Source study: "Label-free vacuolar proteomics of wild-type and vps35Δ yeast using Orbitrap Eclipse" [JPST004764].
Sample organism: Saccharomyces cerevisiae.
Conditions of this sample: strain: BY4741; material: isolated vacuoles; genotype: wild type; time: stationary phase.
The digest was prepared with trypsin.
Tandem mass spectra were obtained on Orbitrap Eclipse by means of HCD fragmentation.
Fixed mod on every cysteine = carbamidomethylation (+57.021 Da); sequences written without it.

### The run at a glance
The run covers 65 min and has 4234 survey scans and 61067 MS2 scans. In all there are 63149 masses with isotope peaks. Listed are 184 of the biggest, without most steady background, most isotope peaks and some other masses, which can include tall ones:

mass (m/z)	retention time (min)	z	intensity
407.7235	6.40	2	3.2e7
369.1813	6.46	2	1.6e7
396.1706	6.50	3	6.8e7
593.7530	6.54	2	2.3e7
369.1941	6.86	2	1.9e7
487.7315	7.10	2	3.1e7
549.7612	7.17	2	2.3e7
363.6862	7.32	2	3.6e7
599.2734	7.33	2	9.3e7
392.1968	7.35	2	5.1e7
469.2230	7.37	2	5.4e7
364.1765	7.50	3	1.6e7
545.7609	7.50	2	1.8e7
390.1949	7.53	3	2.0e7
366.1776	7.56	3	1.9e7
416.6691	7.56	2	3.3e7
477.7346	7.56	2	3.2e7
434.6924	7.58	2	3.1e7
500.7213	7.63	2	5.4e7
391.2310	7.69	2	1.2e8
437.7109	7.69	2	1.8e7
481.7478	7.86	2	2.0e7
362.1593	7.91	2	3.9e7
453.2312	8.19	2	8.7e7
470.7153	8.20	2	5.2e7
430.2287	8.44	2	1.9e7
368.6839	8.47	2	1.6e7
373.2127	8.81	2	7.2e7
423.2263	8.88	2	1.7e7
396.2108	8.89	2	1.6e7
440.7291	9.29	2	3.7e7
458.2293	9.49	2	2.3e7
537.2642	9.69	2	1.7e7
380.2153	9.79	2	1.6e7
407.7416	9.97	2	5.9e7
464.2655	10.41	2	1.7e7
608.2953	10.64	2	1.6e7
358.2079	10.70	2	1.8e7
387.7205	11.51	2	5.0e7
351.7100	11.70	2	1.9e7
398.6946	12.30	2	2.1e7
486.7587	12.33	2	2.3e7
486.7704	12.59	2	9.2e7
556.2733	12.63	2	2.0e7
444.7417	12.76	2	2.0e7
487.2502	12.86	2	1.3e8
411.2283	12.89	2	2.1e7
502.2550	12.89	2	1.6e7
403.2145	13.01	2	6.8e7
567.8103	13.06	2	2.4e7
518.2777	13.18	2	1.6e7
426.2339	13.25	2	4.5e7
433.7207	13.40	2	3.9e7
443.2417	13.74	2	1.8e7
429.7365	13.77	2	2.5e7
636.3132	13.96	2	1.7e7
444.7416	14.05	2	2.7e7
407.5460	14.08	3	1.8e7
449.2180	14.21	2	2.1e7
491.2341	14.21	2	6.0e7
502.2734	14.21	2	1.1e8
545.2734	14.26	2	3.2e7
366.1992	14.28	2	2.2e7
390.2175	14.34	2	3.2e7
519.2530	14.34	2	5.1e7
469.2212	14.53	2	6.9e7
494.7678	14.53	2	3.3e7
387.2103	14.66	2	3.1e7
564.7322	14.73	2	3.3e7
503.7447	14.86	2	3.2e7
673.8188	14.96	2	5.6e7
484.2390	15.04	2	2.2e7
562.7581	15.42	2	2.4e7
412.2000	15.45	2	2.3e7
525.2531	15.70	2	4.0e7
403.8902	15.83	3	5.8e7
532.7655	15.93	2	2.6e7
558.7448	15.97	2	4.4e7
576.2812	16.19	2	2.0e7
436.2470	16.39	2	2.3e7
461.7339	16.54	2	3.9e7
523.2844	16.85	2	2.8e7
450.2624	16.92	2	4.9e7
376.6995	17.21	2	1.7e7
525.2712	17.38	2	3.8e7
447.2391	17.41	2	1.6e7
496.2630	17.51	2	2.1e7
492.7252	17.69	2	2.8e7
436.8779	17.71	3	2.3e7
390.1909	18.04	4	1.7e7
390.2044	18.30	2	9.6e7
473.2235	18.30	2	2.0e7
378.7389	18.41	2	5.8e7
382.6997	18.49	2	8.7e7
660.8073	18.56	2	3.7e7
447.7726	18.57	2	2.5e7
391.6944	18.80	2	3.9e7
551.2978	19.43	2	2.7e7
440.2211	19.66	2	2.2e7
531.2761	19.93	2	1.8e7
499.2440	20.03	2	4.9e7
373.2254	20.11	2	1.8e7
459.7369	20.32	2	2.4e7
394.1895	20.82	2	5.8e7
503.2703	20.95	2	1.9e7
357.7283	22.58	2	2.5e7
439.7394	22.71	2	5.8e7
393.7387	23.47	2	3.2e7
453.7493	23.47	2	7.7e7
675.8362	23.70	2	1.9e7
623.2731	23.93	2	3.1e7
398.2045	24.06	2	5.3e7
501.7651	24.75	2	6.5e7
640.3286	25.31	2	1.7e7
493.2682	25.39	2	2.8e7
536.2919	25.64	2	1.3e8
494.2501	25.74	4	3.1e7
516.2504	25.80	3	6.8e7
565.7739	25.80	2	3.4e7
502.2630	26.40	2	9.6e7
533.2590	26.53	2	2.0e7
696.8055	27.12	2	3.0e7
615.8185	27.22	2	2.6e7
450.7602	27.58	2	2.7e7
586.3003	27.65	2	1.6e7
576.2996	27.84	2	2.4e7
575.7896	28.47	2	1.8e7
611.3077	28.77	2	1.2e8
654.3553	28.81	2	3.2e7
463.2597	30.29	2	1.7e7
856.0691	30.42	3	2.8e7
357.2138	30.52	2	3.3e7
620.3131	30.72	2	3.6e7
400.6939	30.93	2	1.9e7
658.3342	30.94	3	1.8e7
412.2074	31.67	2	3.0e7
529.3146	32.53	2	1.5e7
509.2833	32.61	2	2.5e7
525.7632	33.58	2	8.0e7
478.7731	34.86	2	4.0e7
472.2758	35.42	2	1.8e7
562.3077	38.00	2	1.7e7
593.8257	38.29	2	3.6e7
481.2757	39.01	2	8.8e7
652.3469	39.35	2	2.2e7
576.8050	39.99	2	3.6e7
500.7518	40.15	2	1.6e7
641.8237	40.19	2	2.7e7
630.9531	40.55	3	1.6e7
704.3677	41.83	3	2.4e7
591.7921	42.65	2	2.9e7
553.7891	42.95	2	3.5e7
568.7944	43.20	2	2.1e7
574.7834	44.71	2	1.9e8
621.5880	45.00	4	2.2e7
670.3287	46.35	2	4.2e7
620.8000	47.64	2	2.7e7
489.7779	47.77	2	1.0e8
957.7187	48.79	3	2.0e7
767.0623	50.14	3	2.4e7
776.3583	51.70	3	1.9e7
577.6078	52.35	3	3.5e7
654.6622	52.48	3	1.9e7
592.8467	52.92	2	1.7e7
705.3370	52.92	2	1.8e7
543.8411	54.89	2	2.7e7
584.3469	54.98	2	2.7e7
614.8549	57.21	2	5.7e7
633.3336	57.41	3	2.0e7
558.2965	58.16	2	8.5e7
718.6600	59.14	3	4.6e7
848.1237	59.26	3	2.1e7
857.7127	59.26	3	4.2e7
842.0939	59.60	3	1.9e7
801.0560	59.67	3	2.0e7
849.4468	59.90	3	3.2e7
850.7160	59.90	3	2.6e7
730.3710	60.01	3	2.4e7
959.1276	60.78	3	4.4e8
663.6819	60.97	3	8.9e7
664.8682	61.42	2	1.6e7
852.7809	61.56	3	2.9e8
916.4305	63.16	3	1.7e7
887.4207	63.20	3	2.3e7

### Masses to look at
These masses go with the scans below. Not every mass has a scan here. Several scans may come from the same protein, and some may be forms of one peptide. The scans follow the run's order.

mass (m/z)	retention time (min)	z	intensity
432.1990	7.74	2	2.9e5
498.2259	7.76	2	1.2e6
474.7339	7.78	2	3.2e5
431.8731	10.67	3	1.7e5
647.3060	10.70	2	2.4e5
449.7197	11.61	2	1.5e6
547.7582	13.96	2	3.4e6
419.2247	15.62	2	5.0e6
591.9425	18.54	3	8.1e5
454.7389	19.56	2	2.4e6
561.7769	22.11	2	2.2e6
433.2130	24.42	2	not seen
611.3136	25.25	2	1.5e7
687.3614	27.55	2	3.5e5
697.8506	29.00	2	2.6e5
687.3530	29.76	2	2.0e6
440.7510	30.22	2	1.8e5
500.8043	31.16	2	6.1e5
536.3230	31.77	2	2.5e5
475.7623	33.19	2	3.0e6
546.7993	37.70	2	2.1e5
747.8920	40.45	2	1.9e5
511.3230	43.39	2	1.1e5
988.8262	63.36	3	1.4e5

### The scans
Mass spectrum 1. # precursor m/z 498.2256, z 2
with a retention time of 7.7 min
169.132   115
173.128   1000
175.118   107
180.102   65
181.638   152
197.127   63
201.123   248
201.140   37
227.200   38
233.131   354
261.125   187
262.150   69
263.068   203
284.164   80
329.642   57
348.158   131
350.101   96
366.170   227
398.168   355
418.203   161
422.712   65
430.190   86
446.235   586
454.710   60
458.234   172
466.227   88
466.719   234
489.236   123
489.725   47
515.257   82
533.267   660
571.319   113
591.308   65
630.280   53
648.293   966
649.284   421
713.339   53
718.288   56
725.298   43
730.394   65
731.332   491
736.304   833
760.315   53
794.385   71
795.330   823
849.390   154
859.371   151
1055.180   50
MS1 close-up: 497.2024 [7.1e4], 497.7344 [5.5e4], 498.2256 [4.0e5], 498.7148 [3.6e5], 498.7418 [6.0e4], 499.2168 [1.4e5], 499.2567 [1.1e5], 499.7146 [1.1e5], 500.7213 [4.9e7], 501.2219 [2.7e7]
Interpretation: SLM[Oxidation]DSPSSR
Est. probability: 99%
Protein: Vacuolar protein 8 (VAC8, P39968)
Assigned peaks: a(2) (173.128); y(1) (175.118); b(2) (201.123); internal LM[Oxidation]-28 (233.131); internal LM[Oxidation] (261.125); y(2) (262.150); internal M[Oxidation]D (263.068); b(3) (348.158); internal M[Oxidation]DS (350.101); y(7)-64(2+) (366.170); y(7)(2+) (398.168); y(8)-64(2+) (422.712); y(4) (446.235); y(8)(2+) (454.710); precursor-64(2+) (466.227); y(5)-18 (515.257); y(5) (533.267); y(6)-18 (630.280); y(6) (648.293); y(7)-64 (731.332); y(7) (795.330)

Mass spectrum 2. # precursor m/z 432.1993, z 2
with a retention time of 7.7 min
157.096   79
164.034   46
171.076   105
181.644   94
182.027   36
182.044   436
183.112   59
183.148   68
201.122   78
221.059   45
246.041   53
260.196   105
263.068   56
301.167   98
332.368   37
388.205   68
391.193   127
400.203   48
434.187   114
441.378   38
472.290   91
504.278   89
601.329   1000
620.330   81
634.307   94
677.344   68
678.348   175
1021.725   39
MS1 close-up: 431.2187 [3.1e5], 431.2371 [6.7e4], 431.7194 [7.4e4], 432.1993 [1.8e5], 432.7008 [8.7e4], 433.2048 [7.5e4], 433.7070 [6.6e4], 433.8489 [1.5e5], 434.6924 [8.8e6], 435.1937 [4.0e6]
Interpretation: DM[Oxidation]PISRE
Est. probability: 95%
Protein: Sorting nexin MVP1 (MVP1, P40959)
Assigned peaks: internal IS-18 (183.112); internal IS (201.122); b(2) (263.068); y(5)(2+) (301.167); y(3) (391.193); y(4) (504.278); y(5) (601.329)

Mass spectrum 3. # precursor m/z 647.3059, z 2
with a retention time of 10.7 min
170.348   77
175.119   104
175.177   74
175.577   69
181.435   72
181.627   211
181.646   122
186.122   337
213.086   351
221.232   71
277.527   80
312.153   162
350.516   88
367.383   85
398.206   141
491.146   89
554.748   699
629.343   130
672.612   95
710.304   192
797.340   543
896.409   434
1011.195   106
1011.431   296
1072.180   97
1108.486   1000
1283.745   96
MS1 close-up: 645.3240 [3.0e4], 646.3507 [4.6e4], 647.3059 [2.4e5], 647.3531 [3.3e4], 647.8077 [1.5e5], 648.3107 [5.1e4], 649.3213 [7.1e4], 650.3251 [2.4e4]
Interpretation: GKPDVSGAEYDR
Est. probability: 99%
Protein: Sorting nexin MVP1 (MVP1, P40959)
Assigned peaks: y(1) (175.119); b(2) (186.122); internal PD (213.086); internal PDV (312.153); b(4) (398.206); y(10)(2+) (554.748); y(6) (710.304); y(7) (797.340); y(8) (896.409); y(9) (1011.431); y(10) (1108.486)

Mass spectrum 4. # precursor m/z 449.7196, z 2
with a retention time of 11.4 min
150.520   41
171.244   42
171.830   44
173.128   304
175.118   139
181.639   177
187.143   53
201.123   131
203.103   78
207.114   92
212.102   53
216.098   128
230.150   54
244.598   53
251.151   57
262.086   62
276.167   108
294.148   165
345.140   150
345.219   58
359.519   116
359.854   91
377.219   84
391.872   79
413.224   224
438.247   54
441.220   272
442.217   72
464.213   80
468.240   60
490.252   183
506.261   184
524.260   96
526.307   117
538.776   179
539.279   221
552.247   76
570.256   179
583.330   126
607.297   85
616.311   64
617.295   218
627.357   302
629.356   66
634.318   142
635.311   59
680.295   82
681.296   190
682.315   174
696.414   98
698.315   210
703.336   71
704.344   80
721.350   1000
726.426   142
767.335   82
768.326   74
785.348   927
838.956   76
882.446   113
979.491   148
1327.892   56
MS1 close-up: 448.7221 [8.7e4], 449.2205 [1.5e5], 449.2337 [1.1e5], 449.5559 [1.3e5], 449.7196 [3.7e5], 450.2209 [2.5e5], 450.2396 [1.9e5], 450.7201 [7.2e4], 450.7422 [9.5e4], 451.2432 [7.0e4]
Interpretation: ISQEFM[Oxidation]K
Est. probability: 99%
Protein: Sorting nexin MVP1 (MVP1, P40959)
Assigned peaks: a(2) (173.128); b(2) (201.123); y(2)-64 (230.150); y(2) (294.148); internal SQE (345.140); y(3)-64 (377.219); y(3) (441.220); y(4)-64 (506.261); y(4)-18 (552.247); y(4) (570.256); y(5)-64 (634.318); y(5)-17 (681.296); y(5) (698.315); y(6)-64 (721.350); y(6)-18 (767.335); y(6)-17 (768.326); y(6) (785.348)
Likely also present: AGTM[Oxidation]NEVTLHTR, charge 3, m/z 449.22; its peaks: y(1) (175.118); y(2) (276.167); y(3) (413.224); y(4) (526.307); y(5) (627.357); y(6) (726.426)

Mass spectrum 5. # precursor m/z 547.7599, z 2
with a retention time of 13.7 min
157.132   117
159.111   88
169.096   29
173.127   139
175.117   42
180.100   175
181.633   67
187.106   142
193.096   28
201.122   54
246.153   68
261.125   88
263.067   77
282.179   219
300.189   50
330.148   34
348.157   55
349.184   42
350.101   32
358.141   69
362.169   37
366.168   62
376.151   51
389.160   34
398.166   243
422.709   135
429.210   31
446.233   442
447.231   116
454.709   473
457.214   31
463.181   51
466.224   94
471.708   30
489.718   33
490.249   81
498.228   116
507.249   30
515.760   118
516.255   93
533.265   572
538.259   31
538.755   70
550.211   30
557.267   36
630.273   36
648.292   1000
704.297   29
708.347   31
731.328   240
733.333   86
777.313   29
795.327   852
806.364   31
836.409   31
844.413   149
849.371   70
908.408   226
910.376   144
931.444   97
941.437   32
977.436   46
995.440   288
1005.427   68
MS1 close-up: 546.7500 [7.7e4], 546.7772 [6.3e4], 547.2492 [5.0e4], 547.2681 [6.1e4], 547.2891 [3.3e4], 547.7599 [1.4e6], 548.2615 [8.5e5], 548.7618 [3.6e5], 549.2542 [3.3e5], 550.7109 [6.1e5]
Relative to scan 1, the neutral mass is about 99.07 Da heavier. Recurring here: that scan's y(1), y(4), y(5), y(6), y(7), y(7)(2+) and y(8)(2+). Moved by the same mass: scan 1's b(2) to 300.189 (b(3) here).
Interpretation: VSLM[Oxidation]DSPSSR
Est. probability: 99%
Protein: Vacuolar protein 8 (VAC8, P39968)
Assigned peaks: a(2) (159.111); b(2)-18 (169.096); internal SL-28 (173.127); y(1) (175.117); b(2) (187.106); internal SL (201.122); internal LM[Oxidation] (261.125); internal M[Oxidation]D (263.067); b(3)-18 (282.179); b(3) (300.189); internal SLM[Oxidation]-18 (330.148); internal SLM[Oxidation] (348.157); y(3) (349.184); internal M[Oxidation]DS (350.101); y(7)-64(2+) (366.168); internal LM[Oxidation]D (376.151); y(7)-18(2+) (389.160); y(7)(2+) (398.166); y(8)-64(2+) (422.709); b(4)-18 (429.210); y(4) (446.233); y(8)(2+) (454.709); internal SLM[Oxidation]D (463.181); y(9)-64(2+) (466.224); y(9)(2+) (498.228); precursor-64(2+) (515.760); y(5) (533.265); precursor-18(2+) (538.755); y(6) (648.292); y(7)-64 (731.328); y(7)-18 (777.313); y(7) (795.327); y(8)-64 (844.413); y(8) (908.408); y(9)-64 (931.444); y(9)-18 (977.436); y(9) (995.440)

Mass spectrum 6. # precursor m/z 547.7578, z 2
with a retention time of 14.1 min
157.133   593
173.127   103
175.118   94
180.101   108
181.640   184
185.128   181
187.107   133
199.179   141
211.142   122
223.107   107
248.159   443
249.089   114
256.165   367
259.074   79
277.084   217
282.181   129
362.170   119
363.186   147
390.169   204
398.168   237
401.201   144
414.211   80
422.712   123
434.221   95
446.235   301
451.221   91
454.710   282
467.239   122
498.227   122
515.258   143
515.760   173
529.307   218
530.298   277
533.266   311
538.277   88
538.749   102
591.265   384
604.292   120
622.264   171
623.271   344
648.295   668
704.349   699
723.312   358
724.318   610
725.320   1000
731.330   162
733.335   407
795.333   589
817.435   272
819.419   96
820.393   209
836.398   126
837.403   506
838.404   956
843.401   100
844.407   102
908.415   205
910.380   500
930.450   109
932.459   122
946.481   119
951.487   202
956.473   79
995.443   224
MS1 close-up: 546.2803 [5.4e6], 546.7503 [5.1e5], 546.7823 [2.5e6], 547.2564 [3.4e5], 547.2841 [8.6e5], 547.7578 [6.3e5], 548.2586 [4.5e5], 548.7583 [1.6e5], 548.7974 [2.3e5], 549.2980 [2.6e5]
The same precursor as scan 5 and at about the same time. The peaks in common include that scan's y(5), y(6), y(7), y(7)(2+), y(8), y(8)(2+), y(9) and y(9)(2+).
Interpretation: VSLM[Oxidation]DSPSSR
Est. probability: 99%
Protein: Vacuolar protein 8 (VAC8, P39968)
Assigned peaks: y(1) (175.118); b(2) (187.107); b(3)-18 (282.181); y(7)(2+) (398.168); y(8)-64(2+) (422.712); y(4) (446.235); y(8)(2+) (454.710); y(9)(2+) (498.227); y(5)-18 (515.258); precursor-64(2+) (515.760); y(5) (533.266); y(6) (648.295); y(7)-64 (731.330); y(7) (795.333); y(8) (908.415); y(9) (995.443)

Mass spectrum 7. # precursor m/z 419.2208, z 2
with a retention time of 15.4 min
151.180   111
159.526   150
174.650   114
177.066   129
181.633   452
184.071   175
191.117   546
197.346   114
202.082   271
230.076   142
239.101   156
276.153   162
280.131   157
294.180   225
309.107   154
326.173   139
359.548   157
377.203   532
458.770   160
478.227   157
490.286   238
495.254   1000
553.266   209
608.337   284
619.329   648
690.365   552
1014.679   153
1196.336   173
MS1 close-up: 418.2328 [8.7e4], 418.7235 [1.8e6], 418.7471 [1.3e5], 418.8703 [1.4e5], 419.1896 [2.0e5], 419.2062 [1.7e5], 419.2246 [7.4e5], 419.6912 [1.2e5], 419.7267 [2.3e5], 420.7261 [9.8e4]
Interpretation: FAEITEK
Est. probability: 99%
Protein: Vacuolar protein 8 (VAC8, P39968)
Assigned peaks: a(2) (191.117); y(2) (276.153); y(3) (377.203); y(4) (490.286); y(5) (619.329); y(6) (690.365)

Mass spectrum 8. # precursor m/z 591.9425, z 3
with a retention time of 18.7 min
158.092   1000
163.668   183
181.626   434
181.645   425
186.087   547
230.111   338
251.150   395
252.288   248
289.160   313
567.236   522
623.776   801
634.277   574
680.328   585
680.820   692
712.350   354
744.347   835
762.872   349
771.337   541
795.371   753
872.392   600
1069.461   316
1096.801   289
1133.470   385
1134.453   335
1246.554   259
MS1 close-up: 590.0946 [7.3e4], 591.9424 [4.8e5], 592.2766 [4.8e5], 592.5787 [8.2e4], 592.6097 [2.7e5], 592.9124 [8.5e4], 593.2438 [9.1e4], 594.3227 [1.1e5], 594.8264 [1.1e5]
Interpretation: NATGALLNM[Oxidation]THSEENR
Est. probability: 99%
Protein: Vacuolar protein 8 (VAC8, P39968)
Assigned peaks: a(2) (158.092); b(2) (186.087); y(2) (289.160); y(9)(2+) (567.236); y(10)(2+) (623.776); y(5) (634.277); y(11)(2+) (680.328); y(13)-64(2+) (712.350); y(13)(2+) (744.347); y(6) (771.337); y(7) (872.392); y(9)-64 (1069.461); y(9) (1133.470); y(10) (1246.554)

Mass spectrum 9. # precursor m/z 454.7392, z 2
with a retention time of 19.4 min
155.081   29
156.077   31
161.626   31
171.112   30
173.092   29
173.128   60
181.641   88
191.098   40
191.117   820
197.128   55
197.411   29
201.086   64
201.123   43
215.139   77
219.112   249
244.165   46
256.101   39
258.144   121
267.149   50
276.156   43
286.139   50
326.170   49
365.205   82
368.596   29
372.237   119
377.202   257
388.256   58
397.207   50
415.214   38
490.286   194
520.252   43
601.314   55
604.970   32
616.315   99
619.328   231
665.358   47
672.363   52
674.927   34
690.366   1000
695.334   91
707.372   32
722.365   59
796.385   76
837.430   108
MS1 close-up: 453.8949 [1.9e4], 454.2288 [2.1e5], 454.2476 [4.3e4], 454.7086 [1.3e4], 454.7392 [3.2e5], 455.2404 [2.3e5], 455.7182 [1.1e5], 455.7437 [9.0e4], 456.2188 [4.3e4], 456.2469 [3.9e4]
Against scan 7, this peptide measures about 71.04 Da heavier. Recurring here: scan 7's y(2), y(3), y(4), y(5) and y(6).
Interpretation: AFAEITEK
Est. probability: 99%
Protein: Vacuolar protein 8 (VAC8, P39968)
Assigned peaks: internal AE-28 (173.092); a(2) (191.117); internal IT-18 (197.128); internal AE (201.086); internal IT (215.139); b(2) (219.112); y(2)-18 (258.144); y(2) (276.156); y(3) (377.202); y(4) (490.286); y(5)-18 (601.314); y(5) (619.328); y(6) (690.366); y(7) (837.430)

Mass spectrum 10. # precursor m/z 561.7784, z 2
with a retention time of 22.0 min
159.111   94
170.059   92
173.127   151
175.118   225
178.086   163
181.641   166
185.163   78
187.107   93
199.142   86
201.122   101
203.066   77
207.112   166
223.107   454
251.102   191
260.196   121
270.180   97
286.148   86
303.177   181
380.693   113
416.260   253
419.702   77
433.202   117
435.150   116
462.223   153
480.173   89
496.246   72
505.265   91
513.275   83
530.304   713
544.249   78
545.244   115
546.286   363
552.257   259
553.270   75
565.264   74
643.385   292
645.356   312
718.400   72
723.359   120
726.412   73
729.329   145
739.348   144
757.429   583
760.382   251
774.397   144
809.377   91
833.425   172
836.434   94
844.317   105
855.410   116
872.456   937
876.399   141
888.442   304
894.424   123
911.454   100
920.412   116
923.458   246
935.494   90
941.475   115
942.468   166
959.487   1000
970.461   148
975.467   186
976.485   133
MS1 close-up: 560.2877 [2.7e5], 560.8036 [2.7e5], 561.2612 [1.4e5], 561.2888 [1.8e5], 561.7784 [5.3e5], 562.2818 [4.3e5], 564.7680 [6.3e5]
Interpretation: YSDNLNLQR
Est. probability: 99%
Protein: Vacuolar protein 8 (VAC8, P39968)
Assigned peaks: y(1) (175.118); internal SD (203.066); a(2) (223.107); b(2) (251.102); y(2)-17 (286.148); y(2) (303.177); y(3) (416.260); b(4) (480.173); y(4)-17 (513.275); y(4) (530.304); precursor-17(2+) (553.270); y(5) (643.385); y(6) (757.429); y(7) (872.456); y(8)-18 (941.475); y(8)-17 (942.468); y(8) (959.487)

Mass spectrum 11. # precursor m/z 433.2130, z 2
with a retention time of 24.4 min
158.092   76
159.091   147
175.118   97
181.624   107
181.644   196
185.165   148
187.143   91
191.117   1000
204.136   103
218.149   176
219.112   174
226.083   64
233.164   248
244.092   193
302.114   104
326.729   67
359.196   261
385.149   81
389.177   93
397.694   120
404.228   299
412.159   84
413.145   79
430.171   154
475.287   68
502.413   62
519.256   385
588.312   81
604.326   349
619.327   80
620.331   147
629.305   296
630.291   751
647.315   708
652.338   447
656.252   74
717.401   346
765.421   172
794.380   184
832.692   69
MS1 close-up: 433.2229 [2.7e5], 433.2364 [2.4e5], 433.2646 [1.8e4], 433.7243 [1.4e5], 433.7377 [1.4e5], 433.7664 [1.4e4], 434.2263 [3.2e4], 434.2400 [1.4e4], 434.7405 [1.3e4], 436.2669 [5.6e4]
Interpretation: AFQDWAK
Est. probability: 99%
Protein: Sorting nexin MVP1 (MVP1, P40959)
Assigned peaks: imm(W) (159.091); a(2) (191.117); y(2) (218.149); b(2) (219.112); internal QD (244.092); internal DW (302.114); y(6)-17(2+) (389.177); y(6)(2+) (397.694); y(3) (404.228); internal QDW (430.171); y(4) (519.256); y(5)-18 (629.305); y(5)-17 (630.291); y(5) (647.315); y(6) (794.380)

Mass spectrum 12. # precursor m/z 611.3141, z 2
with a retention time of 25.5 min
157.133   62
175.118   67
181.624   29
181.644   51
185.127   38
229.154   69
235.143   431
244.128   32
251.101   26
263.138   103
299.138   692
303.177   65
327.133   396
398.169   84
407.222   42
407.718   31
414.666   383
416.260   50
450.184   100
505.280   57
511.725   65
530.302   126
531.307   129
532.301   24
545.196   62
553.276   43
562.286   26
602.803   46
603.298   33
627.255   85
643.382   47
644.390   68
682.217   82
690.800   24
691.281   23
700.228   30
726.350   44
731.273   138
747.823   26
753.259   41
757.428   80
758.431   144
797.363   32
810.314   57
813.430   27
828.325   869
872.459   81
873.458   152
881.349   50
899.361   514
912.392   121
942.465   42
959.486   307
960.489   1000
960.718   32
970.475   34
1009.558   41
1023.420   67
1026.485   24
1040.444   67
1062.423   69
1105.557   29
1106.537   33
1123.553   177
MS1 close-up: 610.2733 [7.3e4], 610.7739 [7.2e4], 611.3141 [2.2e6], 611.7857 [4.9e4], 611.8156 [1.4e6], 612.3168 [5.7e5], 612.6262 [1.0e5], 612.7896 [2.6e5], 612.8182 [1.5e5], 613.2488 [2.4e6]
Compared with scan 10, this peptide measures about 99.07 Da heavier. Recurring here: that scan's y(1), y(2), y(3), y(4), y(5), y(6), y(7) and y(8).
Interpretation: VYSDNLNLQR
Est. probability: 99%
Protein: Vacuolar protein 8 (VAC8, P39968)
Assigned peaks: y(1) (175.118); a(2) (235.143); b(2) (263.138); y(2) (303.177); y(3) (416.260); y(4) (530.302); precursor-17(2+) (602.803); y(5) (643.382); y(6) (757.428); y(7) (872.459); y(8)-17 (942.465); y(8) (959.486)

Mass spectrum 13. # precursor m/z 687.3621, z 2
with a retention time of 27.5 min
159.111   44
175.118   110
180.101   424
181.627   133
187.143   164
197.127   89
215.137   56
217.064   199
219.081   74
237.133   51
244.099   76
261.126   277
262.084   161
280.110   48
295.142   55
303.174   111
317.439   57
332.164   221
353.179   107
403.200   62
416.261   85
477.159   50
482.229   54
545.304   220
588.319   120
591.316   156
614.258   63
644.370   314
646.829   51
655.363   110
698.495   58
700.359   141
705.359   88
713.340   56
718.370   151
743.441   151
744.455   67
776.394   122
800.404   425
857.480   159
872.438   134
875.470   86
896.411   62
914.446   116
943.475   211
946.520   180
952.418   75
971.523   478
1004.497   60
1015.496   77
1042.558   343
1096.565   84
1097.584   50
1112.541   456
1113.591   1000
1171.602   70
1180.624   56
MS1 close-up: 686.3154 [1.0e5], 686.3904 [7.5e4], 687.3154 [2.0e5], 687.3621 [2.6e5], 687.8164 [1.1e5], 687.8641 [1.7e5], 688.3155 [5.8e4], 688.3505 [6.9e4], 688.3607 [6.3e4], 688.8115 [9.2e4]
Interpretation: IM[Oxidation]AANNVVELQR
Est. probability: 99%
Protein: Sorting nexin MVP1 (MVP1, P40959)
Assigned peaks: y(1) (175.118); b(2)-64 (197.127); internal M[Oxidation]A (219.081); b(2) (261.126); y(2) (303.174); b(3) (332.164); b(4) (403.200); y(3) (416.261); y(4) (545.304); b(6)-17 (614.258); y(5) (644.370); precursor-64(2+) (655.363); y(6) (743.441); y(7) (857.480); y(8) (971.523); y(9) (1042.558); y(10)-17 (1096.565); y(10) (1113.591)

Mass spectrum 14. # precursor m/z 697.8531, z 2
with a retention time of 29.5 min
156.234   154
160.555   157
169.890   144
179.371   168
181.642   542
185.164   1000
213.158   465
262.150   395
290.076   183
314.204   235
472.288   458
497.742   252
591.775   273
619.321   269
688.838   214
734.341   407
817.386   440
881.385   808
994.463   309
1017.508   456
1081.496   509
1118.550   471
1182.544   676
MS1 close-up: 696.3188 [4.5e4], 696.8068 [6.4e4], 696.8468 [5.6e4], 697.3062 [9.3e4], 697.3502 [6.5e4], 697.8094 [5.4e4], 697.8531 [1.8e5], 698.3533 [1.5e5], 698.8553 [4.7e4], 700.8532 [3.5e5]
Interpretation: LVTSIM[Oxidation]DM[Oxidation]PISR
Est. probability: 99%
Protein: Sorting nexin MVP1 (MVP1, P40959)
Assigned peaks: a(2) (185.164); b(2) (213.158); y(2) (262.150); b(3) (314.204); y(4) (472.288); y(10)(2+) (591.775); y(5) (619.321); precursor-18(2+) (688.838); y(6) (734.341); y(7)-64 (817.386); y(7) (881.385); y(8) (994.463); y(9) (1081.496); y(10)-64 (1118.550); y(10) (1182.544)

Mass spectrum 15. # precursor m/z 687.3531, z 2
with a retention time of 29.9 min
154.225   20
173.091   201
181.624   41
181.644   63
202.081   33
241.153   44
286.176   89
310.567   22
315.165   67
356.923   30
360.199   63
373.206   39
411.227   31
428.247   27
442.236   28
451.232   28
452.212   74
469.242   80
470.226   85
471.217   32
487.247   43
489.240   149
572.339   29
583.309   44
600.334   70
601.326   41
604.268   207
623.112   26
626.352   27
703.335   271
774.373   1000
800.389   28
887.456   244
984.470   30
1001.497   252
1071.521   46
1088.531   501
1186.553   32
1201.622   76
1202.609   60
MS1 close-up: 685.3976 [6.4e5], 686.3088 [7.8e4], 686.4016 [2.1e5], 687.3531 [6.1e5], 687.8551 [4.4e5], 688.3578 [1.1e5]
Interpretation: TALSNIAVDEANR
Est. probability: 99%
Protein: Vacuolar protein 8 (VAC8, P39968)
Assigned peaks: b(2) (173.091); internal SN (202.081); b(3) (286.176); internal LSN (315.165); y(3) (360.199); b(4) (373.206); internal LSNI (428.247); b(5)-18 (469.242); b(5)-17 (470.226); b(5) (487.247); y(4) (489.240); a(6) (572.339); b(6)-17 (583.309); b(6) (600.334); y(5) (604.268); y(6) (703.335); y(7) (774.373); y(8) (887.456); y(9)-17 (984.470); y(9) (1001.497); y(10) (1088.531); y(11) (1201.622)

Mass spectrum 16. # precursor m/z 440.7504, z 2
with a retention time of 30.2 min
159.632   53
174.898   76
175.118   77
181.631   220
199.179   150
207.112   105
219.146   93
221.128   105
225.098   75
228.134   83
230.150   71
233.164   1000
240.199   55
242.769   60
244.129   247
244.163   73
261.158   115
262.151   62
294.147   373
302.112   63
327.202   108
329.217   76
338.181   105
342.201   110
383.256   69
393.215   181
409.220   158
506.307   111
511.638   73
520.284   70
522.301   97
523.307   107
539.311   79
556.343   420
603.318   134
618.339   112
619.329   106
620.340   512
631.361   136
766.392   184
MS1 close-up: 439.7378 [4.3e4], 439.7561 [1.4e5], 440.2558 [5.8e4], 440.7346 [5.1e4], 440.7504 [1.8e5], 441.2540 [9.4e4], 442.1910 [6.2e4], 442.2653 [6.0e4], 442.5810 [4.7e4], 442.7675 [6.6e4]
Interpretation: FINLVM[Oxidation]K
Est. probability: 95%
Protein: Sorting nexin MVP1 (MVP1, P40959)
Assigned peaks: y(2)-64 (230.150); a(2) (233.164); b(2) (261.158); y(2) (294.147); internal NLV (327.202); y(3)-64 (329.217); y(3) (393.215); y(5)-64 (556.343); y(5)-17 (603.318); y(5) (620.340)

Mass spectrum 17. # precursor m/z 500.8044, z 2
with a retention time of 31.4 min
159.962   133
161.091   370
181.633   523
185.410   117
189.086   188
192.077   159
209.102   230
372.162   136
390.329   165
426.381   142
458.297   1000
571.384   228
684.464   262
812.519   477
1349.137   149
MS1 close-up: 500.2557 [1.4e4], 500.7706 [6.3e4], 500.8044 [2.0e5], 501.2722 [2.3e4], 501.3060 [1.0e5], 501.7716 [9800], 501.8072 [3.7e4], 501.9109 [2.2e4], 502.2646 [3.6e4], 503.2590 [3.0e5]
Interpretation: TSGALIPLTK
Est. probability: 90%
Protein: Vacuolar protein 8 (VAC8, P39968)
Assigned peaks: a(2) (161.091); b(2) (189.086); y(4) (458.297); y(5) (571.384); y(6) (684.464); y(8) (812.519)

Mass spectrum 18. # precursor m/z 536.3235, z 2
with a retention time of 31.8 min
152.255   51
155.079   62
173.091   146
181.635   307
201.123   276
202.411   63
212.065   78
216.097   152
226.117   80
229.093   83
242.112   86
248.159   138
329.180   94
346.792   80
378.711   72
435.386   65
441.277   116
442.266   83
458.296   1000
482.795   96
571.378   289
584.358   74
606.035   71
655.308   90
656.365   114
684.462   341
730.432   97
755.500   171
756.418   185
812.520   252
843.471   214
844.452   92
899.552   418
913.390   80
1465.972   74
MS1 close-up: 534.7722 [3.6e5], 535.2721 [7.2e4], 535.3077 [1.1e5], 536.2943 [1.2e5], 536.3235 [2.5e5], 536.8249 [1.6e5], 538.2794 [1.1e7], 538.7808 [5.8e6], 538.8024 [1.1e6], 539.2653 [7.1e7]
Compared with scan 17, the neutral mass is about 71.04 Da heavier. Recurring here: scan 17's y(4), y(5), y(6) and y(8).
Interpretation: ATSGALIPLTK
Est. probability: 99%
Protein: Vacuolar protein 8 (VAC8, P39968)
Assigned peaks: b(2)-18 (155.079); b(2) (173.091); internal SGA (216.097); b(3)-18 (242.112); y(2) (248.159); internal SGAL (329.180); y(4) (458.296); y(5) (571.378); y(6) (684.462); y(7) (755.500); y(8) (812.520); y(9) (899.552)

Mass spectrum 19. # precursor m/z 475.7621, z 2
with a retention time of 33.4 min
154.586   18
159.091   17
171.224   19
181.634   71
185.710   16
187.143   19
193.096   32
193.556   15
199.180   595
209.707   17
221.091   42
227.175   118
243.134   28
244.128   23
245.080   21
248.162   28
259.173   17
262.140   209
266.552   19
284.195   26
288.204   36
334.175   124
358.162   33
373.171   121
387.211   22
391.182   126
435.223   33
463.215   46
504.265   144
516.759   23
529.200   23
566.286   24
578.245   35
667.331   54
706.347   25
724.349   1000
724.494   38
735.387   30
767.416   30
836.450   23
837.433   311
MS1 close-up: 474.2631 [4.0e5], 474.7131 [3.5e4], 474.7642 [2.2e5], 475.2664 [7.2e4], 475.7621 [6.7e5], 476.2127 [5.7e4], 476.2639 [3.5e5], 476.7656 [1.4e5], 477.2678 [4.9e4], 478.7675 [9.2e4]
Interpretation: LLGYLEDK
Est. probability: 99%
Protein: Vacuolar protein 8 (VAC8, P39968)
Assigned peaks: internal GY-28 (193.096); a(2) (199.180); internal GY (221.091); b(2) (227.175); internal LE (243.134); y(2)-18 (244.128); y(2) (262.140); b(3) (284.195); internal LGY (334.175); internal LED (358.162); y(3)-18 (373.171); y(3) (391.182); internal GYLE (463.215); y(4) (504.265); y(5) (667.331); y(6) (724.349); y(7) (837.433)

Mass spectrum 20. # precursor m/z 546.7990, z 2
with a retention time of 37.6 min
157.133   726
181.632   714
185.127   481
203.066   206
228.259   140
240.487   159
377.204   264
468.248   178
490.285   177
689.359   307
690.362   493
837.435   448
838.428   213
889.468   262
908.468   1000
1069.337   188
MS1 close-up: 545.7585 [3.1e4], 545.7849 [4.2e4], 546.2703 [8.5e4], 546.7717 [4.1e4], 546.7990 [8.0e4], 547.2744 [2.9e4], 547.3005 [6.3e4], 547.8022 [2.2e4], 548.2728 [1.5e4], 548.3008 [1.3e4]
Relative to scan 9, the neutral mass is about 184.12 Da heavier. Shared peaks include that scan's y(3), y(4), y(6) and y(7).
Interpretation: ALAFAEITEK
Est. probability: 99%
Protein: Vacuolar protein 8 (VAC8, P39968)
Assigned peaks: a(2) (157.133); b(2) (185.127); y(3) (377.204); y(4) (490.285); y(6) (690.362); y(7) (837.435); y(8) (908.468)

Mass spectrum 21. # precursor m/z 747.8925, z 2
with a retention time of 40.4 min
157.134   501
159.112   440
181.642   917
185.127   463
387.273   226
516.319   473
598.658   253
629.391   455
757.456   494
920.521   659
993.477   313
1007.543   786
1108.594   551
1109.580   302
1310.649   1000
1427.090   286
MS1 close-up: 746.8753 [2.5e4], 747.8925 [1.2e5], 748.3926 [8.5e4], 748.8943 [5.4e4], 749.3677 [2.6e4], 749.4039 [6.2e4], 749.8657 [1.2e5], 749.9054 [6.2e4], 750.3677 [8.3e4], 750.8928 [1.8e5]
Interpretation: LASDTSYQLEIVR
Est. probability: 99%
Protein: Vacuolar protein 8 (VAC8, P39968)
Assigned peaks: a(2) (157.134); b(2) (185.127); y(3) (387.273); y(4) (516.319); y(5) (629.391); y(6) (757.456); y(7) (920.521); y(8) (1007.543); y(9) (1108.594); y(11) (1310.649)

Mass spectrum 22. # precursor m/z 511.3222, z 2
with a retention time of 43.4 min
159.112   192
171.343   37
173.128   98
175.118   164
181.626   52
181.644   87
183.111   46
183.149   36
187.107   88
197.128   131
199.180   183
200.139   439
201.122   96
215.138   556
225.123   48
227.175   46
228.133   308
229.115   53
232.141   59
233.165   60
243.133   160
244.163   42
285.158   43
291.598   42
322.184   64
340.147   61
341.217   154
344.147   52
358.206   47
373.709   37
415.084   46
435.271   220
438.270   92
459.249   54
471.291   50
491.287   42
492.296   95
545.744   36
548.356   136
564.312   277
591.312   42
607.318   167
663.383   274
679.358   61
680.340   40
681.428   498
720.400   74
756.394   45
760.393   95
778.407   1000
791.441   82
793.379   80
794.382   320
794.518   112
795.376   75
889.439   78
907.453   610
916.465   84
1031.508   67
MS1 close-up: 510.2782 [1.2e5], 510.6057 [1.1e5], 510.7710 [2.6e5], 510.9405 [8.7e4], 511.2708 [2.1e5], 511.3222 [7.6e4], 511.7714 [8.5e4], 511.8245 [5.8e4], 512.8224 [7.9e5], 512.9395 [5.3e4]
Interpretation: unassigned

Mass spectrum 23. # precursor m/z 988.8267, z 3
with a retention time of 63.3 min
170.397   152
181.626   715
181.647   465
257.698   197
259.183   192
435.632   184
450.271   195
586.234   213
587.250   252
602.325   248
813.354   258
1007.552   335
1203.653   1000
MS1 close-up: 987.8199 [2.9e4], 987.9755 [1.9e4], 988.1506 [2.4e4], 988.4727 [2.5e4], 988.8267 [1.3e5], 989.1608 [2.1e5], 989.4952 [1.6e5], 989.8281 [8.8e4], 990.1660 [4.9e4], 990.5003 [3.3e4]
Interpretation: SSSPTYPEEETVQVNLPVSLEDLFVGK
Est. probability: 60%
Other possibilities: something unlisted [40%]
Protein: Protein SIS1 (SIS1, P25294), if the peptide is right
Assigned peaks: y(4) (450.271); internal PEEET (586.234); y(11)(2+) (602.325); y(9) (1007.552); y(11) (1203.653)

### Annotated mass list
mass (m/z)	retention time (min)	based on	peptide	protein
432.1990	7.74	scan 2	DM[Oxidation]PISRE	MVP1
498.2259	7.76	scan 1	SLM[Oxidation]DSPSSR	VAC8
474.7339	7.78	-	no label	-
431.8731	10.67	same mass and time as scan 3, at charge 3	GKPDVSGAEYDR	MVP1
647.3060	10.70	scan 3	GKPDVSGAEYDR	MVP1
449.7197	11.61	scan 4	ISQEFM[Oxidation]K	MVP1
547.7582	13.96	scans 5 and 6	VSLM[Oxidation]DSPSSR	VAC8
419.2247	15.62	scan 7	FAEITEK	VAC8
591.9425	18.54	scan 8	NATGALLNM[Oxidation]THSEENR	VAC8
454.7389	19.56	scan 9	AFAEITEK	VAC8
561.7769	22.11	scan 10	YSDNLNLQR	VAC8
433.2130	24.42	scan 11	AFQDWAK	MVP1
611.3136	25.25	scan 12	VYSDNLNLQR	VAC8
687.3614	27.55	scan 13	IM[Oxidation]AANNVVELQR	MVP1
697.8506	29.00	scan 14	LVTSIM[Oxidation]DM[Oxidation]PISR	MVP1
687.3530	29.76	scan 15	TALSNIAVDEANR	VAC8
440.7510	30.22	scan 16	FINLVM[Oxidation]K	MVP1
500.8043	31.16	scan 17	TSGALIPLTK	VAC8
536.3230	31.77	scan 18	ATSGALIPLTK	VAC8
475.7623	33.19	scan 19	LLGYLEDK	VAC8
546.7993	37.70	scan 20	ALAFAEITEK	VAC8
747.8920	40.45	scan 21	LASDTSYQLEIVR	VAC8
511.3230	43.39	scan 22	no label	-
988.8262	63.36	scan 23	SSSPTYPEEETVQVNLPVSLEDLFVGK (uncertain)	SIS1, if the peptide is right

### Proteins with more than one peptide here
- Scans 1, 5, 6, 7, 8, 9, 10, 12, 15, 17, 18, 19, 20 and 21: 13 peptides of Vacuolar protein 8 (VAC8, P39968). These scans cover residues 31-38, 56-65, 68-77, 164-174, 186-201, 230-242, 257-266 and 278-290 of its 578 residues.
- Scans 2, 3, 4, 11, 13, 14 and 16: 7 peptides of Sorting nexin MVP1 (MVP1, P40959). These scans cover residues 220-226, 266-272, 398-409, 423-434, 477-483 and 499-511 of its 511 residues.